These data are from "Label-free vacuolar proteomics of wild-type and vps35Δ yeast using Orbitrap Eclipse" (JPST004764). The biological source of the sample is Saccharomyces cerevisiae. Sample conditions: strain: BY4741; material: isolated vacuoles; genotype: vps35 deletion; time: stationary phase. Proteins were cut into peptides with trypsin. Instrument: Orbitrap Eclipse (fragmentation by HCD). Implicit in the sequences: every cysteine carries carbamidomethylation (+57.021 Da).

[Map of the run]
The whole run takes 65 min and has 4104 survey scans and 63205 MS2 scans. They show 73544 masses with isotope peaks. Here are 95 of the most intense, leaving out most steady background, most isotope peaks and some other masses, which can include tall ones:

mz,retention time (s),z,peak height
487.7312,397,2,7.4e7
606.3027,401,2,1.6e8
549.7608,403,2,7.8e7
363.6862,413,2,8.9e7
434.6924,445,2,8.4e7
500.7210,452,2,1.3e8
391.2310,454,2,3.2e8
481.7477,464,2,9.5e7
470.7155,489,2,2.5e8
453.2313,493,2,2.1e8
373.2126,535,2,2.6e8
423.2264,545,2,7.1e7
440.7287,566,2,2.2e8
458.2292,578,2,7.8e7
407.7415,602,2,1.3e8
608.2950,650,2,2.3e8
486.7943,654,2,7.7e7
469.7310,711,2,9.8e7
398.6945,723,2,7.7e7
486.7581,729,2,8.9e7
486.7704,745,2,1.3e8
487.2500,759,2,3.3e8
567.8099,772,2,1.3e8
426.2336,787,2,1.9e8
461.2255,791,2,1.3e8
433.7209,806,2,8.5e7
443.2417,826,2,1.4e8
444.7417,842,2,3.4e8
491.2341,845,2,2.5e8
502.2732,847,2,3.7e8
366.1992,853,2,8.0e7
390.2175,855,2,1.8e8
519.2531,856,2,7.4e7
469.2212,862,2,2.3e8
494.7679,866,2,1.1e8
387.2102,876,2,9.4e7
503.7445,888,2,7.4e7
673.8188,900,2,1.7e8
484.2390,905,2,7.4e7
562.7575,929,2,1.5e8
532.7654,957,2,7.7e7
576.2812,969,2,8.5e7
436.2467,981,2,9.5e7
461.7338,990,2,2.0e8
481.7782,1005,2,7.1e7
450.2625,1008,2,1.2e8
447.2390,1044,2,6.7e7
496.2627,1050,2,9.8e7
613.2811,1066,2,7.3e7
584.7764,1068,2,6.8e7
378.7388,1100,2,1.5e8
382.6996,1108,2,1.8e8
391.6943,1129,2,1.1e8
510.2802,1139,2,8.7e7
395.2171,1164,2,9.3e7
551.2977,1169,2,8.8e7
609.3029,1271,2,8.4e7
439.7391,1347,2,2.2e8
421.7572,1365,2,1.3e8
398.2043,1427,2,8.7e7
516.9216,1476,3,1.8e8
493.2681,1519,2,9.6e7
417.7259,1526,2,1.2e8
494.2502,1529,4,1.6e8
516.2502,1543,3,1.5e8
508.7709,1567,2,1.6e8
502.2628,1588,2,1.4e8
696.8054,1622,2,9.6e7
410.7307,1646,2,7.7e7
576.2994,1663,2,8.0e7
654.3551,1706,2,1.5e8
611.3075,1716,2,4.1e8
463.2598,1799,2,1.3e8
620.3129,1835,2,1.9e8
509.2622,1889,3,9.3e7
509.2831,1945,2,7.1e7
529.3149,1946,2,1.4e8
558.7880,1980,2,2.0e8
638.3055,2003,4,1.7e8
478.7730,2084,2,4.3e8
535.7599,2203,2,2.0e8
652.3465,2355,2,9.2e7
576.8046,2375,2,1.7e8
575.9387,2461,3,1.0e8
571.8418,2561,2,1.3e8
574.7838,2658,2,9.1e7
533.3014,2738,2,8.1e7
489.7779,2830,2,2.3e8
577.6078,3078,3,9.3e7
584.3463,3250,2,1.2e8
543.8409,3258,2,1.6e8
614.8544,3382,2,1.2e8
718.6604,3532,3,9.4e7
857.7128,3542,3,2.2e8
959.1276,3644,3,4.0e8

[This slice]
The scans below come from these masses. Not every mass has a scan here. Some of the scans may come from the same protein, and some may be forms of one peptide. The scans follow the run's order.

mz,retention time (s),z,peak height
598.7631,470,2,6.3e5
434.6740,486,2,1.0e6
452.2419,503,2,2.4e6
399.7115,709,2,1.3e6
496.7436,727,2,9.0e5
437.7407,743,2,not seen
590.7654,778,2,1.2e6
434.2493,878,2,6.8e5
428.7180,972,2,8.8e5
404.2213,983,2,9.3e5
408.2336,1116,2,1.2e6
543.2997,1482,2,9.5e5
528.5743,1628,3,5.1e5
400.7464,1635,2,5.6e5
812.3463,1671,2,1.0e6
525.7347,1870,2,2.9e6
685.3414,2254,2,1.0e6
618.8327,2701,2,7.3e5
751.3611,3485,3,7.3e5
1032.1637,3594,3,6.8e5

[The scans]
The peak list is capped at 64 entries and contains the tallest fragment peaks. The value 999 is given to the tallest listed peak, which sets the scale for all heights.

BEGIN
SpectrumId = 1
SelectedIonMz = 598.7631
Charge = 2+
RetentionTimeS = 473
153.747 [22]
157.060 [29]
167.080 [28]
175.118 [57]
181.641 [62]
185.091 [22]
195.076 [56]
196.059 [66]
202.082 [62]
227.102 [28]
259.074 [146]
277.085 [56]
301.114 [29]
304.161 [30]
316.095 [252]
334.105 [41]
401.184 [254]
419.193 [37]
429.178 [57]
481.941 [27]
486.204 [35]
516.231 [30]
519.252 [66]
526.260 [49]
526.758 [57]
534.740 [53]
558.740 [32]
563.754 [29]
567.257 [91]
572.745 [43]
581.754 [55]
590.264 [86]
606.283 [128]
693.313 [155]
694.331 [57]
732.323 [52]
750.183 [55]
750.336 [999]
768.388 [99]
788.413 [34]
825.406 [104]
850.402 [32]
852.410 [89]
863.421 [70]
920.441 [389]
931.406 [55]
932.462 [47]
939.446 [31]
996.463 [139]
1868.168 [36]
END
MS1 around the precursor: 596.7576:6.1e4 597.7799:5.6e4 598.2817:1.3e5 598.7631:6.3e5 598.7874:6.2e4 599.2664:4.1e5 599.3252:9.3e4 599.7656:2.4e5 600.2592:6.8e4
Sequence: EM[Oxidation]GIGSSSQER
ID confidence: 99%
Assigned peaks: y1 (175.118) | b2-H2O (259.074) | b2 (277.085) | y2 (304.161) | b3-H2O (316.095) | b3 (334.105) | b4-H2O (429.178) | b5-H2O (486.204) | y4 (519.252) | y5 (606.283) | y6 (693.313) | y7-H2O (732.323) | y7 (750.336) | y8 (863.421) | y9 (920.441)

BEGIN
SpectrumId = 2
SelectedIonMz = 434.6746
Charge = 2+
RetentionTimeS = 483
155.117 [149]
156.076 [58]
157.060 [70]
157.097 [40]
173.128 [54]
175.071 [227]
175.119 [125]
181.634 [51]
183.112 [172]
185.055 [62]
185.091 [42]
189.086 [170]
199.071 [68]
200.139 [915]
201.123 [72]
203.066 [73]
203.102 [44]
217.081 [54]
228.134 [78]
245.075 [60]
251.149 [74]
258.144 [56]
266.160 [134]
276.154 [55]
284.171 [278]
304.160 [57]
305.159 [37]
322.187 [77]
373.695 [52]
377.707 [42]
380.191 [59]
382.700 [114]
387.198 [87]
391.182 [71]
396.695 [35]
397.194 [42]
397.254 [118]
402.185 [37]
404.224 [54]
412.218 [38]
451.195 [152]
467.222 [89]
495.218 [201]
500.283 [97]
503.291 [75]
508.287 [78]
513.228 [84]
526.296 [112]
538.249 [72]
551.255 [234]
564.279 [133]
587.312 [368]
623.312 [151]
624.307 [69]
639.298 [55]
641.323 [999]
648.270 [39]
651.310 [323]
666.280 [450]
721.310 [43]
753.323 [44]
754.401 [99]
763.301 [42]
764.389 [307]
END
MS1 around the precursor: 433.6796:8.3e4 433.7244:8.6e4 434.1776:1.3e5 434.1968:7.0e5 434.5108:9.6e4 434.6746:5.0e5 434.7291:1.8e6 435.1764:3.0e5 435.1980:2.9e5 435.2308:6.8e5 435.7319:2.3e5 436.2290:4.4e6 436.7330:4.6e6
Sequence: DSDDNFR
ID confidence: 95%
Assigned peaks: a2 (175.071) | y1 (175.119) | b2-H2O (185.055) | b2 (203.066) | y2-NH3 (305.159) | y2 (322.187) | y4 (551.255) | y5-H2O (648.270) | y5 (666.280) | y6 (753.323)

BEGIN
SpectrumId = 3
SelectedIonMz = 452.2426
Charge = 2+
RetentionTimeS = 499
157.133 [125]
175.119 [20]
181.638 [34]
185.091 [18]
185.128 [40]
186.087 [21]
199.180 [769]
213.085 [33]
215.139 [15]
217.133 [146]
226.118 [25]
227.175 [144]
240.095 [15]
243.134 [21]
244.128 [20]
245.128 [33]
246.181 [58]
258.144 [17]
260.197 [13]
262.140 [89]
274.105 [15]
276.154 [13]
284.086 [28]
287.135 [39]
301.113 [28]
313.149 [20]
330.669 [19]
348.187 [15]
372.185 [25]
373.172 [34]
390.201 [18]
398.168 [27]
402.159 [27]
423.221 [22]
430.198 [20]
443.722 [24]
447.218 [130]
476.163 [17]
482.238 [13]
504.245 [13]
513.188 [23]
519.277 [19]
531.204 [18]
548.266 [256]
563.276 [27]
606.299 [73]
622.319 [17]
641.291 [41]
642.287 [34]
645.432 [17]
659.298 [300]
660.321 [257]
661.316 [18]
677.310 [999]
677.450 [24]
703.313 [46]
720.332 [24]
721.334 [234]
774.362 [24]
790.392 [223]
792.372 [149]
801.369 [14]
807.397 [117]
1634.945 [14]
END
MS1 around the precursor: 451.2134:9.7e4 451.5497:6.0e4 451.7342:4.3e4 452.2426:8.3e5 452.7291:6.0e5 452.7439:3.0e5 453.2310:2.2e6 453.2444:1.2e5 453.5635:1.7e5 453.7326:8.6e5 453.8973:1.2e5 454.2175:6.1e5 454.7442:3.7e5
Sequence: LIETGQDK
ID confidence: 99%
Assigned peaks: internal GQ (186.087) | a2 (199.180) | internal IE-CO (215.139) | b2 (227.175) | internal IE (243.134) | y2-H2O (244.128) | y2 (262.140) | internal TGQ (287.135) | internal GQD (301.113) | y3-H2O (372.185) | y3-NH3 (373.172) | y3 (390.201) | internal TGQD (402.159) | y4 (447.218) | y5 (548.266) | y6-H2O (659.298) | y6 (677.310) | y7 (790.392)

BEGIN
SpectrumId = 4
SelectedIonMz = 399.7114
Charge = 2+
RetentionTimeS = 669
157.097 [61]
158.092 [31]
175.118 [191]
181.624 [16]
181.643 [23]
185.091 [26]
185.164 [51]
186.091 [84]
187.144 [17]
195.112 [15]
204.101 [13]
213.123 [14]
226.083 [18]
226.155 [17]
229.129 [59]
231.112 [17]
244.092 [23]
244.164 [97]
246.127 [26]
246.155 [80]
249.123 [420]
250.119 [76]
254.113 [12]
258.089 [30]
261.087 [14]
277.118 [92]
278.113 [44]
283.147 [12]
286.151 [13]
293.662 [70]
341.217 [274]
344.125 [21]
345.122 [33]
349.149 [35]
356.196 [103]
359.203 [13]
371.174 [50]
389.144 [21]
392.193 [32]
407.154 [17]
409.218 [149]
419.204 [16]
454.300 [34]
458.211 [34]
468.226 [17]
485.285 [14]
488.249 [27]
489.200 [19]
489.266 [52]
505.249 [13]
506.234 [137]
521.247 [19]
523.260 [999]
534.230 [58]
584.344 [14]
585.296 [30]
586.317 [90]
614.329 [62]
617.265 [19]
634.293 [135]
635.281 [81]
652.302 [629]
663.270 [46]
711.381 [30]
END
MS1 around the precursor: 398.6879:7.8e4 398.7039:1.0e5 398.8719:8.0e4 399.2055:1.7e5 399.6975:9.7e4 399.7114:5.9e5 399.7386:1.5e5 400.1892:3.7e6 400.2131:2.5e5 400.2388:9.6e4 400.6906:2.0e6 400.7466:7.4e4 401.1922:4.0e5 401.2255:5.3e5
Sequence: SPCLPPK
ID confidence: 98%
Assigned peaks: a2 (157.097) | b2 (185.091) | y2-H2O (226.155) | y2 (244.164) | y3 (341.217) | b3 (345.122) | y6(2+) (356.196) | internal PCL (371.174) | y4 (454.300) | b4 (458.211) | internal PCLP (468.226) | y5 (614.329) | b6-H2O (634.293) | b6 (652.302) | y6 (711.381)

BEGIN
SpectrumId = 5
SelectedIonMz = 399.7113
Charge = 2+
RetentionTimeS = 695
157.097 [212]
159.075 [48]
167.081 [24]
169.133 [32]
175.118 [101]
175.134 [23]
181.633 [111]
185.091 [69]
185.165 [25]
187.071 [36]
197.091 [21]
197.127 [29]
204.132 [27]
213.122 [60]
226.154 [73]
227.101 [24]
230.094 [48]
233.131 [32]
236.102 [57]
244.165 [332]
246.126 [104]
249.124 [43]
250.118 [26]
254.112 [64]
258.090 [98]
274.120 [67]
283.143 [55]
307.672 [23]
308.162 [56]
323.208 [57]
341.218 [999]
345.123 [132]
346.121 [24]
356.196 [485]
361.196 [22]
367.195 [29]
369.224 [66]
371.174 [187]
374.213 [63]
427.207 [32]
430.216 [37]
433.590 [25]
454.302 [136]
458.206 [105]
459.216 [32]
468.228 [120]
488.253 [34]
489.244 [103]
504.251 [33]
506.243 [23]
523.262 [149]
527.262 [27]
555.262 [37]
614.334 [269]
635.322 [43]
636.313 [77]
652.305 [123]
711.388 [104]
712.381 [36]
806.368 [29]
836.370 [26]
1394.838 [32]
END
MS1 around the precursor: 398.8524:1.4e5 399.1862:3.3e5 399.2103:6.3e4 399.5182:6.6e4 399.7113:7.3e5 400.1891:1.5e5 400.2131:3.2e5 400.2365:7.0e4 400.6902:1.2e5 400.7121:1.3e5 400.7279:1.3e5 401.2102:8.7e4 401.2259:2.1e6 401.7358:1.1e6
The same precursor as scan 4 and at about the same time. Recurring here: that scan's b4, b6, y2, y3, y4, y5, y6 and y6(2+).
Sequence: SPCLPPK
ID confidence: 99%
Assigned peaks: a2 (157.097) | b2-H2O (167.081) | b2 (185.091) | y2-H2O (226.154) | internal PC-CO (230.094) | y2 (244.165) | internal CL-CO (246.126) | internal PC (258.090) | internal CL (274.120) | y5(2+) (307.672) | y3-H2O (323.208) | y3 (341.218) | b3 (345.123) | y6(2+) (356.196) | internal PCL (371.174) | y4 (454.302) | b4 (458.206) | internal PCLP (468.228) | a5 (527.262) | b5 (555.262) | y5 (614.334) | b6 (652.305) | y6 (711.388)

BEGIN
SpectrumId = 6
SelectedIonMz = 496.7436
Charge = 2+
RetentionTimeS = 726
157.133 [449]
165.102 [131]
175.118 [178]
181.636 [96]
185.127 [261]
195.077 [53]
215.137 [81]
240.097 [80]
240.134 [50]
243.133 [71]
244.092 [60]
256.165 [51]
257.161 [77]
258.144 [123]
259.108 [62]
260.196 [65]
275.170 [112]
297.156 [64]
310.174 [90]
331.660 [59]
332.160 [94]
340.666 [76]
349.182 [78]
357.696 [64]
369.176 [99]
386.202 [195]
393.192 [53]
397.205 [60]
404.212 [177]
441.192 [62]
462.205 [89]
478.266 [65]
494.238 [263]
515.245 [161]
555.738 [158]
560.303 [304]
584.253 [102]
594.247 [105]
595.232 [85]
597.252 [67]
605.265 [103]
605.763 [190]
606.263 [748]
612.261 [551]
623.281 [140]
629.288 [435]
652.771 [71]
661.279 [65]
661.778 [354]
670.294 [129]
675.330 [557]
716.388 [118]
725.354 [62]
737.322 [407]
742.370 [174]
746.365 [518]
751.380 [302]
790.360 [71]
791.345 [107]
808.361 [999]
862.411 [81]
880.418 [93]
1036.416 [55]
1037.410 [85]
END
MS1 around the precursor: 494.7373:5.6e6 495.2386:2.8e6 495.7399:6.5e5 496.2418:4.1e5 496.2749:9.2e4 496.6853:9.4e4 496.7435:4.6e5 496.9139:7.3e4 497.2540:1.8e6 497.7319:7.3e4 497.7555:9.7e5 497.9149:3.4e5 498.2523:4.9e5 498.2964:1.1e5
Sequence: ALANETMSR
ID confidence: 99%
Assigned peaks: a2 (157.133) | y1 (175.118) | b2 (185.127) | b3 (256.165) | y3 (393.192) | y4 (494.238) | y5-H2O (605.265) | y5 (623.281) | y6 (737.322) | y7 (808.361)

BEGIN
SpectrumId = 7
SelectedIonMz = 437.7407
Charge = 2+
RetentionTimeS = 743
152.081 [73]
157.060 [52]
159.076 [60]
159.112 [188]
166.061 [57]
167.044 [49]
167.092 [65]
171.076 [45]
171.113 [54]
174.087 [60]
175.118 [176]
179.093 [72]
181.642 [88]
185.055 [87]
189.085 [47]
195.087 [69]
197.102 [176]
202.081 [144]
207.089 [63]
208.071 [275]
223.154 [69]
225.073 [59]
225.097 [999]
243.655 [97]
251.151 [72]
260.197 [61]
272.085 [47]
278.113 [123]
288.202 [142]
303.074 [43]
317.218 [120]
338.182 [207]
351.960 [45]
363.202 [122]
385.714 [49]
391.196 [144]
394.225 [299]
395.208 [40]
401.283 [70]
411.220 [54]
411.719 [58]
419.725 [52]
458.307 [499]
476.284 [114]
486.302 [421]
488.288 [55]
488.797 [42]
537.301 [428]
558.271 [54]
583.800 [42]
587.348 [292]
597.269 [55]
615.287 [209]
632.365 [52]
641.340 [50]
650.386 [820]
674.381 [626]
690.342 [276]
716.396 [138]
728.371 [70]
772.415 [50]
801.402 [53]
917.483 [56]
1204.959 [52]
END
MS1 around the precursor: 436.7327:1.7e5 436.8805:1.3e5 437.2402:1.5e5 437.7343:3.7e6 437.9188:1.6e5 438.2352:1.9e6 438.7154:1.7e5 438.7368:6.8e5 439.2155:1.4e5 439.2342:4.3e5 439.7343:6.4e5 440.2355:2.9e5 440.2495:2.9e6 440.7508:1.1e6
Sequence: SHLGYGLK
ID confidence: 99%
Assigned peaks: a2 (197.102) | b2-H2O (207.089) | b2 (225.097) | y2 (260.197) | internal GYG (278.113) | y3 (317.218) | b3 (338.182) | y7-NH3(2+) (385.714) | internal LGYG (391.196) | y7(2+) (394.225) | y5 (537.301) | b5 (558.271) | b6 (615.287) | y6 (650.386) | b7 (728.371)

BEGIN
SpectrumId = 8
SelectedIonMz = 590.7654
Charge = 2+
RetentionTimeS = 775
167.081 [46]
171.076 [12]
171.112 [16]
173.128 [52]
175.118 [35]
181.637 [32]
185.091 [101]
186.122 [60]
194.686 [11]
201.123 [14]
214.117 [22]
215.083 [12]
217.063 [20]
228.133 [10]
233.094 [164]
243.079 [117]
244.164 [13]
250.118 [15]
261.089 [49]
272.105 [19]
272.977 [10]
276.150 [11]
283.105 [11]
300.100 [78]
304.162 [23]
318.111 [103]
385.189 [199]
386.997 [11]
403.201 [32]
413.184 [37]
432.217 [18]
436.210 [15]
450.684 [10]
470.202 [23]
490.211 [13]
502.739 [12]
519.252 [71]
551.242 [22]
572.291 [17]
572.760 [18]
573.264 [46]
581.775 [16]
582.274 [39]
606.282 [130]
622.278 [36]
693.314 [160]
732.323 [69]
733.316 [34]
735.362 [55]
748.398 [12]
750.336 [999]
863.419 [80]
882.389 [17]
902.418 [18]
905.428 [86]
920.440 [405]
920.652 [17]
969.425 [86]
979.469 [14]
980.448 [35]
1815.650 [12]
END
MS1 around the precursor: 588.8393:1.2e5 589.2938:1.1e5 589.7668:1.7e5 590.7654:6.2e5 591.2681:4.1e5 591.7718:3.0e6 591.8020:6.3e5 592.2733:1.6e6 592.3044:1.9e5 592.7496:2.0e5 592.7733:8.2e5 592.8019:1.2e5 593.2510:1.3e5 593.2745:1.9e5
Relative to scan 1, the neutral mass is about 16.00 Da lighter. Shared peaks include scan 1's y1, y2, y4, y5, y6, y7, y8 and y9. Shifted by that mass: that scan's b2 to 261.089, b3 to 318.111.
Sequence: EMGIGSSSQER
ID confidence: 99%
Assigned peaks: internal GI (171.112) | y1 (175.118) | internal GIG (228.133) | a2 (233.094) | b2-H2O (243.079) | b2 (261.089) | b3-H2O (300.100) | y2 (304.162) | b3 (318.111) | b4-H2O (413.184) | y3 (432.217) | b5-H2O (470.202) | y4 (519.252) | y5 (606.282) | y6 (693.314) | y7-H2O (732.323) | y7 (750.336) | y8 (863.419) | y9 (920.440)

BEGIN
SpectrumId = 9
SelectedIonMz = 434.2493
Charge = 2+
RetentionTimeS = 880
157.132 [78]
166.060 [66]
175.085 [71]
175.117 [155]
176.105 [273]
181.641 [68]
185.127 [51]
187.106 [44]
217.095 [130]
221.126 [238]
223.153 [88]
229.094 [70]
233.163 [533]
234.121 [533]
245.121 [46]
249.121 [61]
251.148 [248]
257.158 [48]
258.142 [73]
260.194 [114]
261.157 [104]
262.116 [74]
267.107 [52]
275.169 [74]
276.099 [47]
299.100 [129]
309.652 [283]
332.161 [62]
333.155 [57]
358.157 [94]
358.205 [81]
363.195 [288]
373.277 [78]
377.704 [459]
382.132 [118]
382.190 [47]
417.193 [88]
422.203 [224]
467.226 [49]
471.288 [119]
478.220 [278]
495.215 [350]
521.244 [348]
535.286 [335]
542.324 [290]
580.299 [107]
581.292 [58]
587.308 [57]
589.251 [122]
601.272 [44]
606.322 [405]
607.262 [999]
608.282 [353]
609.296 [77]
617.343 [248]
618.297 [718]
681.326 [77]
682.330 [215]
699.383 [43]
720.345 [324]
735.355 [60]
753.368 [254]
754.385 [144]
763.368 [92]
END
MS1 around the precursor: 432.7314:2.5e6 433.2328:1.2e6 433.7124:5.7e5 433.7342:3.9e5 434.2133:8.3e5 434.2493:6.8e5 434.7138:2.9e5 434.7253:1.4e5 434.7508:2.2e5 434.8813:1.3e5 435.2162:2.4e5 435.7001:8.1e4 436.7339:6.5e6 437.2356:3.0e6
Sequence: IHEDIIK
ID confidence: 50%
Other candidates: LHEDILK (35%); something unlisted (15%)
Leucine and isoleucine cannot be told apart here.
Assigned peaks (first sequence): a2 (223.153) | b2 (251.148) | y2 (260.194) | y3 (373.277) | y6(2+) (377.704) | b4 (495.215) | y5 (617.343)

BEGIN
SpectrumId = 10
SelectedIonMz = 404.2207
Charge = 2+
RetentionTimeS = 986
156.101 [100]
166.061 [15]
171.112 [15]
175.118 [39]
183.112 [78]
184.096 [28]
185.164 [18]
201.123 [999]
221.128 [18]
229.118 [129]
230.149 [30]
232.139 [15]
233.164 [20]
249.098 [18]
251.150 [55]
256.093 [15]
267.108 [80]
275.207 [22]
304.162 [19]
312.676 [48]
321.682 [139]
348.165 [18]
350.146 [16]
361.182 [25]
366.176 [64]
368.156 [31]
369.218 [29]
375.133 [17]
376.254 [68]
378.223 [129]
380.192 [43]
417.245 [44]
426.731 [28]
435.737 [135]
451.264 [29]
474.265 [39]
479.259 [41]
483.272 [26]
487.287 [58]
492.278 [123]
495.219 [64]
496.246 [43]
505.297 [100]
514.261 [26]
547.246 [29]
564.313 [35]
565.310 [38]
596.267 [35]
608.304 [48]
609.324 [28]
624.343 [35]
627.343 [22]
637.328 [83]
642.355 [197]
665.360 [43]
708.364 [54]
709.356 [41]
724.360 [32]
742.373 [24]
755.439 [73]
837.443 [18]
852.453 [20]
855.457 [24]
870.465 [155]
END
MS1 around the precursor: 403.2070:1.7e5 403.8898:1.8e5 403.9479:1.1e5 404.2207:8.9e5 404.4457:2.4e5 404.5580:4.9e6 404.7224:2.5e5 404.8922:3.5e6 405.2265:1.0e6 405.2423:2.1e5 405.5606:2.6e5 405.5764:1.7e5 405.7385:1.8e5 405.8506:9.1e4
Sequence: VAYLEGR
ID confidence: 90%
Assigned peaks: b2 (171.112) | y1 (175.118) | y2 (232.139) | y3 (361.182) | y4 (474.265) | y5 (637.328) | y6 (708.364)
Looks chimeric with: DIIDIHETKK (3+, m/z 404.56): b2 (229.118) | y2 (275.207) | y3 (376.254) | y4 (505.297) | y5 (642.355) | y6 (755.439) | y7 (870.465)

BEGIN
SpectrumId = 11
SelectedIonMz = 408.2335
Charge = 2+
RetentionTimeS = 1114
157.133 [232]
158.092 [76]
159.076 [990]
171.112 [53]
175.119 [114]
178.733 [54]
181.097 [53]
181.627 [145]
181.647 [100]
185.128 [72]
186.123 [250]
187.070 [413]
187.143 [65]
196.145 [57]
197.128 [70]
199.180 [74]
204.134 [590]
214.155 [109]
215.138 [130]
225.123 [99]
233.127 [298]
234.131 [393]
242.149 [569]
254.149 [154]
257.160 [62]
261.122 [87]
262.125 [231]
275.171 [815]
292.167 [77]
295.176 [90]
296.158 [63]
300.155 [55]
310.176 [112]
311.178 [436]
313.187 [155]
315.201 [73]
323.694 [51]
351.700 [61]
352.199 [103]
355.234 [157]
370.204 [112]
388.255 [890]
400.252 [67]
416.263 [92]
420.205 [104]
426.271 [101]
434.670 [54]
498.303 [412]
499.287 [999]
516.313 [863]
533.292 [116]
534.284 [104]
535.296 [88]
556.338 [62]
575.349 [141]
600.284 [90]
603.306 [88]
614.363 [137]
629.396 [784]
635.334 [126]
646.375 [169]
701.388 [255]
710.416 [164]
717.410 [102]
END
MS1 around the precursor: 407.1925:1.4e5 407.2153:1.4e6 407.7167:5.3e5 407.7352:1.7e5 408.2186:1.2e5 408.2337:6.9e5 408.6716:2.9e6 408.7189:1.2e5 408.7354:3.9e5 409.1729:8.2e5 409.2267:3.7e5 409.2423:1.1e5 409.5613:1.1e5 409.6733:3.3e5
Sequence: DAIQLAGK
ID confidence: 99%
Assigned peaks: internal AI-CO (157.133) | a2 (159.076) | internal AI (185.128) | y2-H2O (186.123) | b2 (187.070) | y2 (204.134) | internal IQ-CO (214.155) | internal IQ (242.149) | y3-H2O (257.160) | y3 (275.171) | b3 (300.155) | internal AIQ (313.187) | y6(2+) (315.201) | internal IQL (355.234) | internal QLAG (370.204) | y4 (388.255) | internal AIQL (426.271) | y5-NH3 (499.287) | y5 (516.313) | y6 (629.396)

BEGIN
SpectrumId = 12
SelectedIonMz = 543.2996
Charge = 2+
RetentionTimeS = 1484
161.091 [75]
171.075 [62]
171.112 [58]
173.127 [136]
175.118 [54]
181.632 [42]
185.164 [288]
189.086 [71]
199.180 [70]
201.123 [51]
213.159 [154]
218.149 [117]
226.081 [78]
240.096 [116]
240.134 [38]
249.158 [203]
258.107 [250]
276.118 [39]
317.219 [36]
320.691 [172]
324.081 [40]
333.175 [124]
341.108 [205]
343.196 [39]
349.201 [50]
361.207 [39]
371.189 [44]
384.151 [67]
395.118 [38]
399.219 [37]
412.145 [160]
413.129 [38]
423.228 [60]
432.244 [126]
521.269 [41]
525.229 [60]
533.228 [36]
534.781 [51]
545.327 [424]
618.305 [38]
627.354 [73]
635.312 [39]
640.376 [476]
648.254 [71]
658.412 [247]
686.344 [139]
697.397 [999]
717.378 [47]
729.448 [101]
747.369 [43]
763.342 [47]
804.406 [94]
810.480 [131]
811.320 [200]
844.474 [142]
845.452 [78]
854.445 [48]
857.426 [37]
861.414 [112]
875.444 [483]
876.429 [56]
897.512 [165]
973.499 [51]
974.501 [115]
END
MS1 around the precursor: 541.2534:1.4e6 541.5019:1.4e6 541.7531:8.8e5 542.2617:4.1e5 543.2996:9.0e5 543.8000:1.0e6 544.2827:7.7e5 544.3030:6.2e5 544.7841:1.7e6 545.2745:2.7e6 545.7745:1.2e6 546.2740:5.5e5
Sequence: TSSIGPPSIAR
ID confidence: 99%
Assigned peaks: a2 (161.091) | b2-H2O (171.075) | y1 (175.118) | b2 (189.086) | b3-H2O (258.107) | b3 (276.118) | y6(2+) (320.691) | y7(2+) (349.201) | b4-H2O (371.189) | precursor-NH3(2+) (534.781) | y6 (640.376) | y7 (697.397) | y8 (810.480) | y9 (897.512)

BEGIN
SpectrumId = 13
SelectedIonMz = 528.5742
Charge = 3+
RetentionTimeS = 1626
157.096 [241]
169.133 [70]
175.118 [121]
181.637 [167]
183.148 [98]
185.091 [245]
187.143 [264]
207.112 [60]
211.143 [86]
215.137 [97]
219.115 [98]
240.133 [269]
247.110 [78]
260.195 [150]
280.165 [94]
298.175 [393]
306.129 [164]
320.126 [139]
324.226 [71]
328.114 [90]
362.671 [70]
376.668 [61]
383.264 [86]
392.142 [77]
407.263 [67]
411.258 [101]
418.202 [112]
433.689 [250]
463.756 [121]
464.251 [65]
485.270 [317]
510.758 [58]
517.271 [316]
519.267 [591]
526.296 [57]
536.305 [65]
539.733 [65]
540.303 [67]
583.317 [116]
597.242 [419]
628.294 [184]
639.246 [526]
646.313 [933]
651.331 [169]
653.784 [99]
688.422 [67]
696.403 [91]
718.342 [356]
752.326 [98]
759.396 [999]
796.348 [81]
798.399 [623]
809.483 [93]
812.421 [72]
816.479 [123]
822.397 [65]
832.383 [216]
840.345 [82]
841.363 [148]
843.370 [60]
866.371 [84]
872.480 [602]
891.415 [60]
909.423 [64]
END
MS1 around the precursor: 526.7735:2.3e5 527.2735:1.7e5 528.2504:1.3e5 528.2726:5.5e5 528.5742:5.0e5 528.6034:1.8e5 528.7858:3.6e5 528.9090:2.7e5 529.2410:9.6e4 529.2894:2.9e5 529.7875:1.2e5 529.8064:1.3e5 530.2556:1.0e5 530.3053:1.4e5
Sequence: DDRDHINPDDLMK
ID confidence: 99%
Assigned peaks: b5(2+) (320.126) | b6(2+) (376.668) | b7(2+) (433.689) | b9(2+) (539.733) | b10(2+) (597.242) | b5 (639.246) | b11(2+) (653.784) | y6 (718.342) | b6 (752.326) | y7 (832.383) | b7 (866.371)
Looks chimeric with: SPLLEVQDR (2+, m/z 528.79): y1 (175.118) | b2 (185.091) | b3 (298.175) | b4 (411.258) | y3 (418.202) | y4 (517.271) | b5 (540.303) | y5 (646.313) | y6 (759.396) | y7 (872.480)

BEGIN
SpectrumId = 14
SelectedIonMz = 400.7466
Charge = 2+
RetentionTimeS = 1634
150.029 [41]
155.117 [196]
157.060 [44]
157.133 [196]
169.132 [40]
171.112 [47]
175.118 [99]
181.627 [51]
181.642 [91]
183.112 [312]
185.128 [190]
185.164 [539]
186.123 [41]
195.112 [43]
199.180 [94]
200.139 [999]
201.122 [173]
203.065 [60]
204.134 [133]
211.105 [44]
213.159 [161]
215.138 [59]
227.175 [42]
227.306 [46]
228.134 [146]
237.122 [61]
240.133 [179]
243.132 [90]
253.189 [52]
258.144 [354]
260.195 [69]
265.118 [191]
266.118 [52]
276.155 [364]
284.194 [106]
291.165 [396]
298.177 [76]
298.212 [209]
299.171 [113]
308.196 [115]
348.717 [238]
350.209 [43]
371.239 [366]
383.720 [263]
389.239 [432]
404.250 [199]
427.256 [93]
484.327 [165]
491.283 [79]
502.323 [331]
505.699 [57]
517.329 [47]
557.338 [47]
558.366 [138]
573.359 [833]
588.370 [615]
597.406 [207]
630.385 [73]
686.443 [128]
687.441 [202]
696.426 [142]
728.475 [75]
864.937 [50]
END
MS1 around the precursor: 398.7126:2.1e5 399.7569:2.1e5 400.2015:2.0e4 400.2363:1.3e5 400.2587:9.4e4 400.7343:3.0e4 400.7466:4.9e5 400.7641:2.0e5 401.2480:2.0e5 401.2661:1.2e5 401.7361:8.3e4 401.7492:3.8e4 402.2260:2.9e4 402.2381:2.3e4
Sequence: NLALLEK
ID confidence: 95%
Assigned peaks: a2 (200.139) | b2-NH3 (211.105) | b2 (228.134) | y2-H2O (258.144) | y2 (276.155) | internal LAL (298.212) | b3 (299.171) | y3 (389.239) | internal ALLE (427.256) | y4 (502.323) | y5 (573.359) | y6 (686.443)
Looks chimeric with: LVALISGK (2+, m/z 400.76): y2 (204.134) | b2 (213.159) | b3 (284.194) | y3 (291.165) | y4 (404.250) | y6 (588.370) | y7 (687.441)

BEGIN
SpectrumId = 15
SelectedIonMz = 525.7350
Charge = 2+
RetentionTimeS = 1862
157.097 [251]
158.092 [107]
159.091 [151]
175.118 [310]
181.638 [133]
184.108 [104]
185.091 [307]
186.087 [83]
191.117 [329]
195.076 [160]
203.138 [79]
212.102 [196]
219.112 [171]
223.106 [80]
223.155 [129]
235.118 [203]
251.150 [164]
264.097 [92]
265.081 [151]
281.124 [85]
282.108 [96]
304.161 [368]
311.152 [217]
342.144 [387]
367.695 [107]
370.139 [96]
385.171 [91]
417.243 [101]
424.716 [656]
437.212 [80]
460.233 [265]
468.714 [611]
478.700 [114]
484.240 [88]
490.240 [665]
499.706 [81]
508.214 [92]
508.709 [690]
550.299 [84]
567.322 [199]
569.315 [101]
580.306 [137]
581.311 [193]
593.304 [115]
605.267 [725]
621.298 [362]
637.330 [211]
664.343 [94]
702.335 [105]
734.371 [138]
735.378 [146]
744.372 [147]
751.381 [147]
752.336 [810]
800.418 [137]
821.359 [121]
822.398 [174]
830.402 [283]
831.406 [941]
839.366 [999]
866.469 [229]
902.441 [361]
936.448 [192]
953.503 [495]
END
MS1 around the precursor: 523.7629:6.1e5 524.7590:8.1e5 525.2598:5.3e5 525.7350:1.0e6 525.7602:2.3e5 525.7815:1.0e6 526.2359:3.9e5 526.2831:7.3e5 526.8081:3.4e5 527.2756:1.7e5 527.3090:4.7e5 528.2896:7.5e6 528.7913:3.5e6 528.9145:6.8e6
Sequence: NPSFDWER
ID confidence: 99%
Assigned peaks: y1-NH3 (158.092) | W immonium (159.091) | y1 (175.118) | a2 (184.108) | b2-NH3 (195.076) | b2 (212.102) | b3-H2O (281.124) | b3-NH3 (282.108) | y2 (304.161) | y7(2+) (468.714) | y3 (490.240) | y4 (605.267) | y5 (752.336) | y6-H2O (821.359) | y6 (839.366)

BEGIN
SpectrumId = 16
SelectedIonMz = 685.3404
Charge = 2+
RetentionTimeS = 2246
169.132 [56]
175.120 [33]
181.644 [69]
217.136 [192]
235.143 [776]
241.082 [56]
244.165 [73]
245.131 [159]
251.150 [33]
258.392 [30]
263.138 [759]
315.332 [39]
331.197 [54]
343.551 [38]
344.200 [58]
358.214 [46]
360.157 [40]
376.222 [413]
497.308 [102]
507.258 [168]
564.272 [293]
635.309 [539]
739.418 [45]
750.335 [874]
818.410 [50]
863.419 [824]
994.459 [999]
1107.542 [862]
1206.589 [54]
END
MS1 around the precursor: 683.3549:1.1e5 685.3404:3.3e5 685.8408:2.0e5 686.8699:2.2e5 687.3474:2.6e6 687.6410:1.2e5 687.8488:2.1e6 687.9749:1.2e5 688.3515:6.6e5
Sequence: YVIMIDAGSTGSR
ID confidence: 99%
Assigned peaks: y1 (175.120) | a2 (235.143) | b2-H2O (245.131) | b2 (263.138) | internal VIM (344.200) | b3-H2O (358.214) | internal MID (360.157) | b3 (376.222) | b4 (507.258) | y6 (564.272) | y7 (635.309) | y8 (750.335) | y10 (994.459) | y11 (1107.542)

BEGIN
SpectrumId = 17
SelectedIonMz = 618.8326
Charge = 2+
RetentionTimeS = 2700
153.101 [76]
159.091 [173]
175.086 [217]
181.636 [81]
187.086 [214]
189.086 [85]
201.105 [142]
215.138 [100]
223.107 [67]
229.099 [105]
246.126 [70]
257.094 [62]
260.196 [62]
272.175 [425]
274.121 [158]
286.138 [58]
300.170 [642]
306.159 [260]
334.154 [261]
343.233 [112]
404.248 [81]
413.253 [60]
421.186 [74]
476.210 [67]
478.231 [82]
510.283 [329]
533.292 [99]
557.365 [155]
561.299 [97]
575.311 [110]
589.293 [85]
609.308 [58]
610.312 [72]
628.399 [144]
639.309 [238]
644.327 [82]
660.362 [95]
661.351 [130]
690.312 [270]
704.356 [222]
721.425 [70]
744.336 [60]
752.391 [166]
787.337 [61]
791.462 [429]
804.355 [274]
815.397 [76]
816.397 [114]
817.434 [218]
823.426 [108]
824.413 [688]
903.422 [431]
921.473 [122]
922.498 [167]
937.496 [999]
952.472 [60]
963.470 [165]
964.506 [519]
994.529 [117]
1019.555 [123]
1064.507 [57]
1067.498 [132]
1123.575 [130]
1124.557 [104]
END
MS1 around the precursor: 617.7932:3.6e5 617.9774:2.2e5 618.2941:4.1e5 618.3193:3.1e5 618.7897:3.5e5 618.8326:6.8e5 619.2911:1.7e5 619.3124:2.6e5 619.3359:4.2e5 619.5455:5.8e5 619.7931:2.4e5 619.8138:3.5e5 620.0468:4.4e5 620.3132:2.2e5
Sequence: LWIYQESLGK
ID confidence: 99%
Assigned peaks: W immonium (159.091) | a2 (272.175) | b2 (300.170) | y4 (404.248) | b3 (413.253) | y5 (533.292) | y6-NH3 (644.327) | y6 (661.351) | b6-NH3 (816.397) | y7 (824.413) | b7-NH3 (903.422) | y8 (937.496) | y9 (1123.575)
Looks chimeric with: LCFIEASLER (2+, m/z 619.31): b2 (274.121) | b3 (421.186) | y5 (575.311) | y6 (704.356) | y7 (817.434) | y8 (964.506)

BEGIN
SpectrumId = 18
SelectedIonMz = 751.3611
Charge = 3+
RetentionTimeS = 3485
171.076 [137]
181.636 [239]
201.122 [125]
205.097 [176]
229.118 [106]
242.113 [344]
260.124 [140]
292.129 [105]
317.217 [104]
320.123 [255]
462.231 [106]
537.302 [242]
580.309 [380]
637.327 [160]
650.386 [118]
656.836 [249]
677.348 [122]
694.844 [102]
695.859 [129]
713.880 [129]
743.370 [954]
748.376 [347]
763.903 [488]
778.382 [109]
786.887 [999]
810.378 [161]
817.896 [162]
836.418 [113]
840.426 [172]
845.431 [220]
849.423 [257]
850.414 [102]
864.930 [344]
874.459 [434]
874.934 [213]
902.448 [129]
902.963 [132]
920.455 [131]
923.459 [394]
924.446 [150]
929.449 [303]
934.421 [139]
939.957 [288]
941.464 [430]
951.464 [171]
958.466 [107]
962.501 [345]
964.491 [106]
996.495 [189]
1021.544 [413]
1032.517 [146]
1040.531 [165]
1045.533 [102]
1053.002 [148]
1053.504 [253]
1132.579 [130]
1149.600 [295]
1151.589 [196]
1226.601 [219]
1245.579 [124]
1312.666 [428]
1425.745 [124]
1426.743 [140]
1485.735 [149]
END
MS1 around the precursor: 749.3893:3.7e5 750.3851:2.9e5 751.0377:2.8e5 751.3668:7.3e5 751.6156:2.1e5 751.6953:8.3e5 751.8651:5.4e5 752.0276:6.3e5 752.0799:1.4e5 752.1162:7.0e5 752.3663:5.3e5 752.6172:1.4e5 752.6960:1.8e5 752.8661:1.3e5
Against scan 7, the neutral mass is about 1377.59 Da heavier. The peaks in common include that scan's y3, y5 and y6.
Sequence: FGDENYTLYQFSHLGYGLK
ID confidence: 99%
Assigned peaks: b2 (205.097) | a3 (292.129) | y3 (317.217) | b3 (320.123) | y5 (537.302) | y6 (650.386) | y11(2+) (656.836) | y13(2+) (763.903) | y14(2+) (845.431) | y15(2+) (902.448) | y16-NH3(2+) (958.466) | y9 (1021.544) | y18(2+) (1053.002) | y18(2+) 13C (1053.504) | y10-NH3 (1132.579) | y10 (1149.600) | y11 (1312.666) | y12 (1425.745) | y12 13C (1426.743)

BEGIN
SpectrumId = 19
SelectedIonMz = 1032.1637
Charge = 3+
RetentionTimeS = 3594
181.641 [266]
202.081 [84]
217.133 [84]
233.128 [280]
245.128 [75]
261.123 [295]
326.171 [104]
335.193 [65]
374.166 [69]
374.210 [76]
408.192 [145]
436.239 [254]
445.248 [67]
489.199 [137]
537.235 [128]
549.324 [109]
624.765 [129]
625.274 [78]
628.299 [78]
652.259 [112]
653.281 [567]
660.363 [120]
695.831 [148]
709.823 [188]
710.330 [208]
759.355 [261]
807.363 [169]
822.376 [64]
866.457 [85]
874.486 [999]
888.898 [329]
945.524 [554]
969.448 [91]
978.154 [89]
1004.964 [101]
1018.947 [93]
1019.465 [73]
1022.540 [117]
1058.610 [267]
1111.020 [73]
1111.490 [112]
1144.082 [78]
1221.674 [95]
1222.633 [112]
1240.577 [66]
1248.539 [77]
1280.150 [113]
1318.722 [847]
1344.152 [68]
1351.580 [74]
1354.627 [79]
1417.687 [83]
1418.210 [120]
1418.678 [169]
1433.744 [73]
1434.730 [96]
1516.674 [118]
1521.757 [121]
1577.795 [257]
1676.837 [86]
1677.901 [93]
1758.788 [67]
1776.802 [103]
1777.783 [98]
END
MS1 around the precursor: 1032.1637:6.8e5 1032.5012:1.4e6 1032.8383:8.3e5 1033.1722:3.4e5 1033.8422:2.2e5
Sequence: YPFEDGVTMAHGIVGSDPYLAPEVITSTK
ID confidence: 90%
Assigned peaks: internal PF-CO (217.133) | a2 (233.128) | internal PF (245.128) | b2 (261.123) | internal PEV (326.171) | y3 (335.193) | b3 (408.192) | y4 (436.239) | internal PFED (489.199) | b4 (537.235) | y5 (549.324) | b11(2+) (624.765) | b5 (652.259) | b12(2+) (653.281) | b13(2+) (709.823) | b13(2+) 13C (710.330) | b14(2+) (759.355) | b16-H2O(2+) (822.376) | y8 (874.486) | b17(2+) (888.898) | y9 (945.524) | b19(2+) (1018.947) | y10 (1058.610) | b21(2+) (1111.020) | b10 (1111.490) | y22(2+) (1144.082) | y11 (1221.674) | b11 (1248.539) | y12 (1318.722) | y26(2+) (1344.152) | y27(2+) (1417.687) | y13 (1433.744) | y15 (1577.795) | b17-H2O (1758.788) | b17 (1776.802)

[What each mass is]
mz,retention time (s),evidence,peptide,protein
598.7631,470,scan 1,EM[Oxidation]GIGSSSQER,SMF2
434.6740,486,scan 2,DSDDNFR,HRK1
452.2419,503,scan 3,LIETGQDK,VPS16
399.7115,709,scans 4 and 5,SPCLPPK,GDA1
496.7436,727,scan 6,ALANETMSR,VPS16
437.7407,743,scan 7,SHLGYGLK,GDA1
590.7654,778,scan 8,EMGIGSSSQER,SMF2
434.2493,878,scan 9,IHEDIIK (I or L uncertain),VPS16 (or a close relative)
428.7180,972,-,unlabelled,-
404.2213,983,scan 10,VAYLEGR,VPS16
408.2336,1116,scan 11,DAIQLAGK,VPS16
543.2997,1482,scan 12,TSSIGPPSIAR,GDA1
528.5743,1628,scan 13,DDRDHINPDDLMK,RPT4
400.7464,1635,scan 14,NLALLEK,VPS16
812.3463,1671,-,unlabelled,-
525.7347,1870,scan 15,NPSFDWER,VPS16
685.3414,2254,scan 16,YVIMIDAGSTGSR,GDA1
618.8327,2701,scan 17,LWIYQESLGK,VPS16
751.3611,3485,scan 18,FGDENYTLYQFSHLGYGLK,GDA1
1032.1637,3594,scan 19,YPFEDGVTMAHGIVGSDPYLAPEVITSTK,HRK1

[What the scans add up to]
- Scans 2 and 19: 2 peptides of Serine/threonine-protein kinase HRK1 (HRK1, Q08732). These scans cover residues 367-395 and 426-432 of its 759 residues.
- Scans 3, 6, 9, 10, 11, 14, 15 and 17: 8 peptides of Vacuolar protein sorting-associated protein 16 (VPS16, Q03308). These scans cover residues 3-10, 68-74, 486-492, 498-504, 636-645, 663-670, 759-766 and 789-797 of its 798 residues. 1 of the peptides could also come from a close relative.
- Scans 4, 5, 7, 12, 16 and 18: 5 peptides of Guanosine-diphosphatase (GDA1, P32621). These scans cover residues 26-36, 93-105, 276-294 and 327-333 of its 518 residues.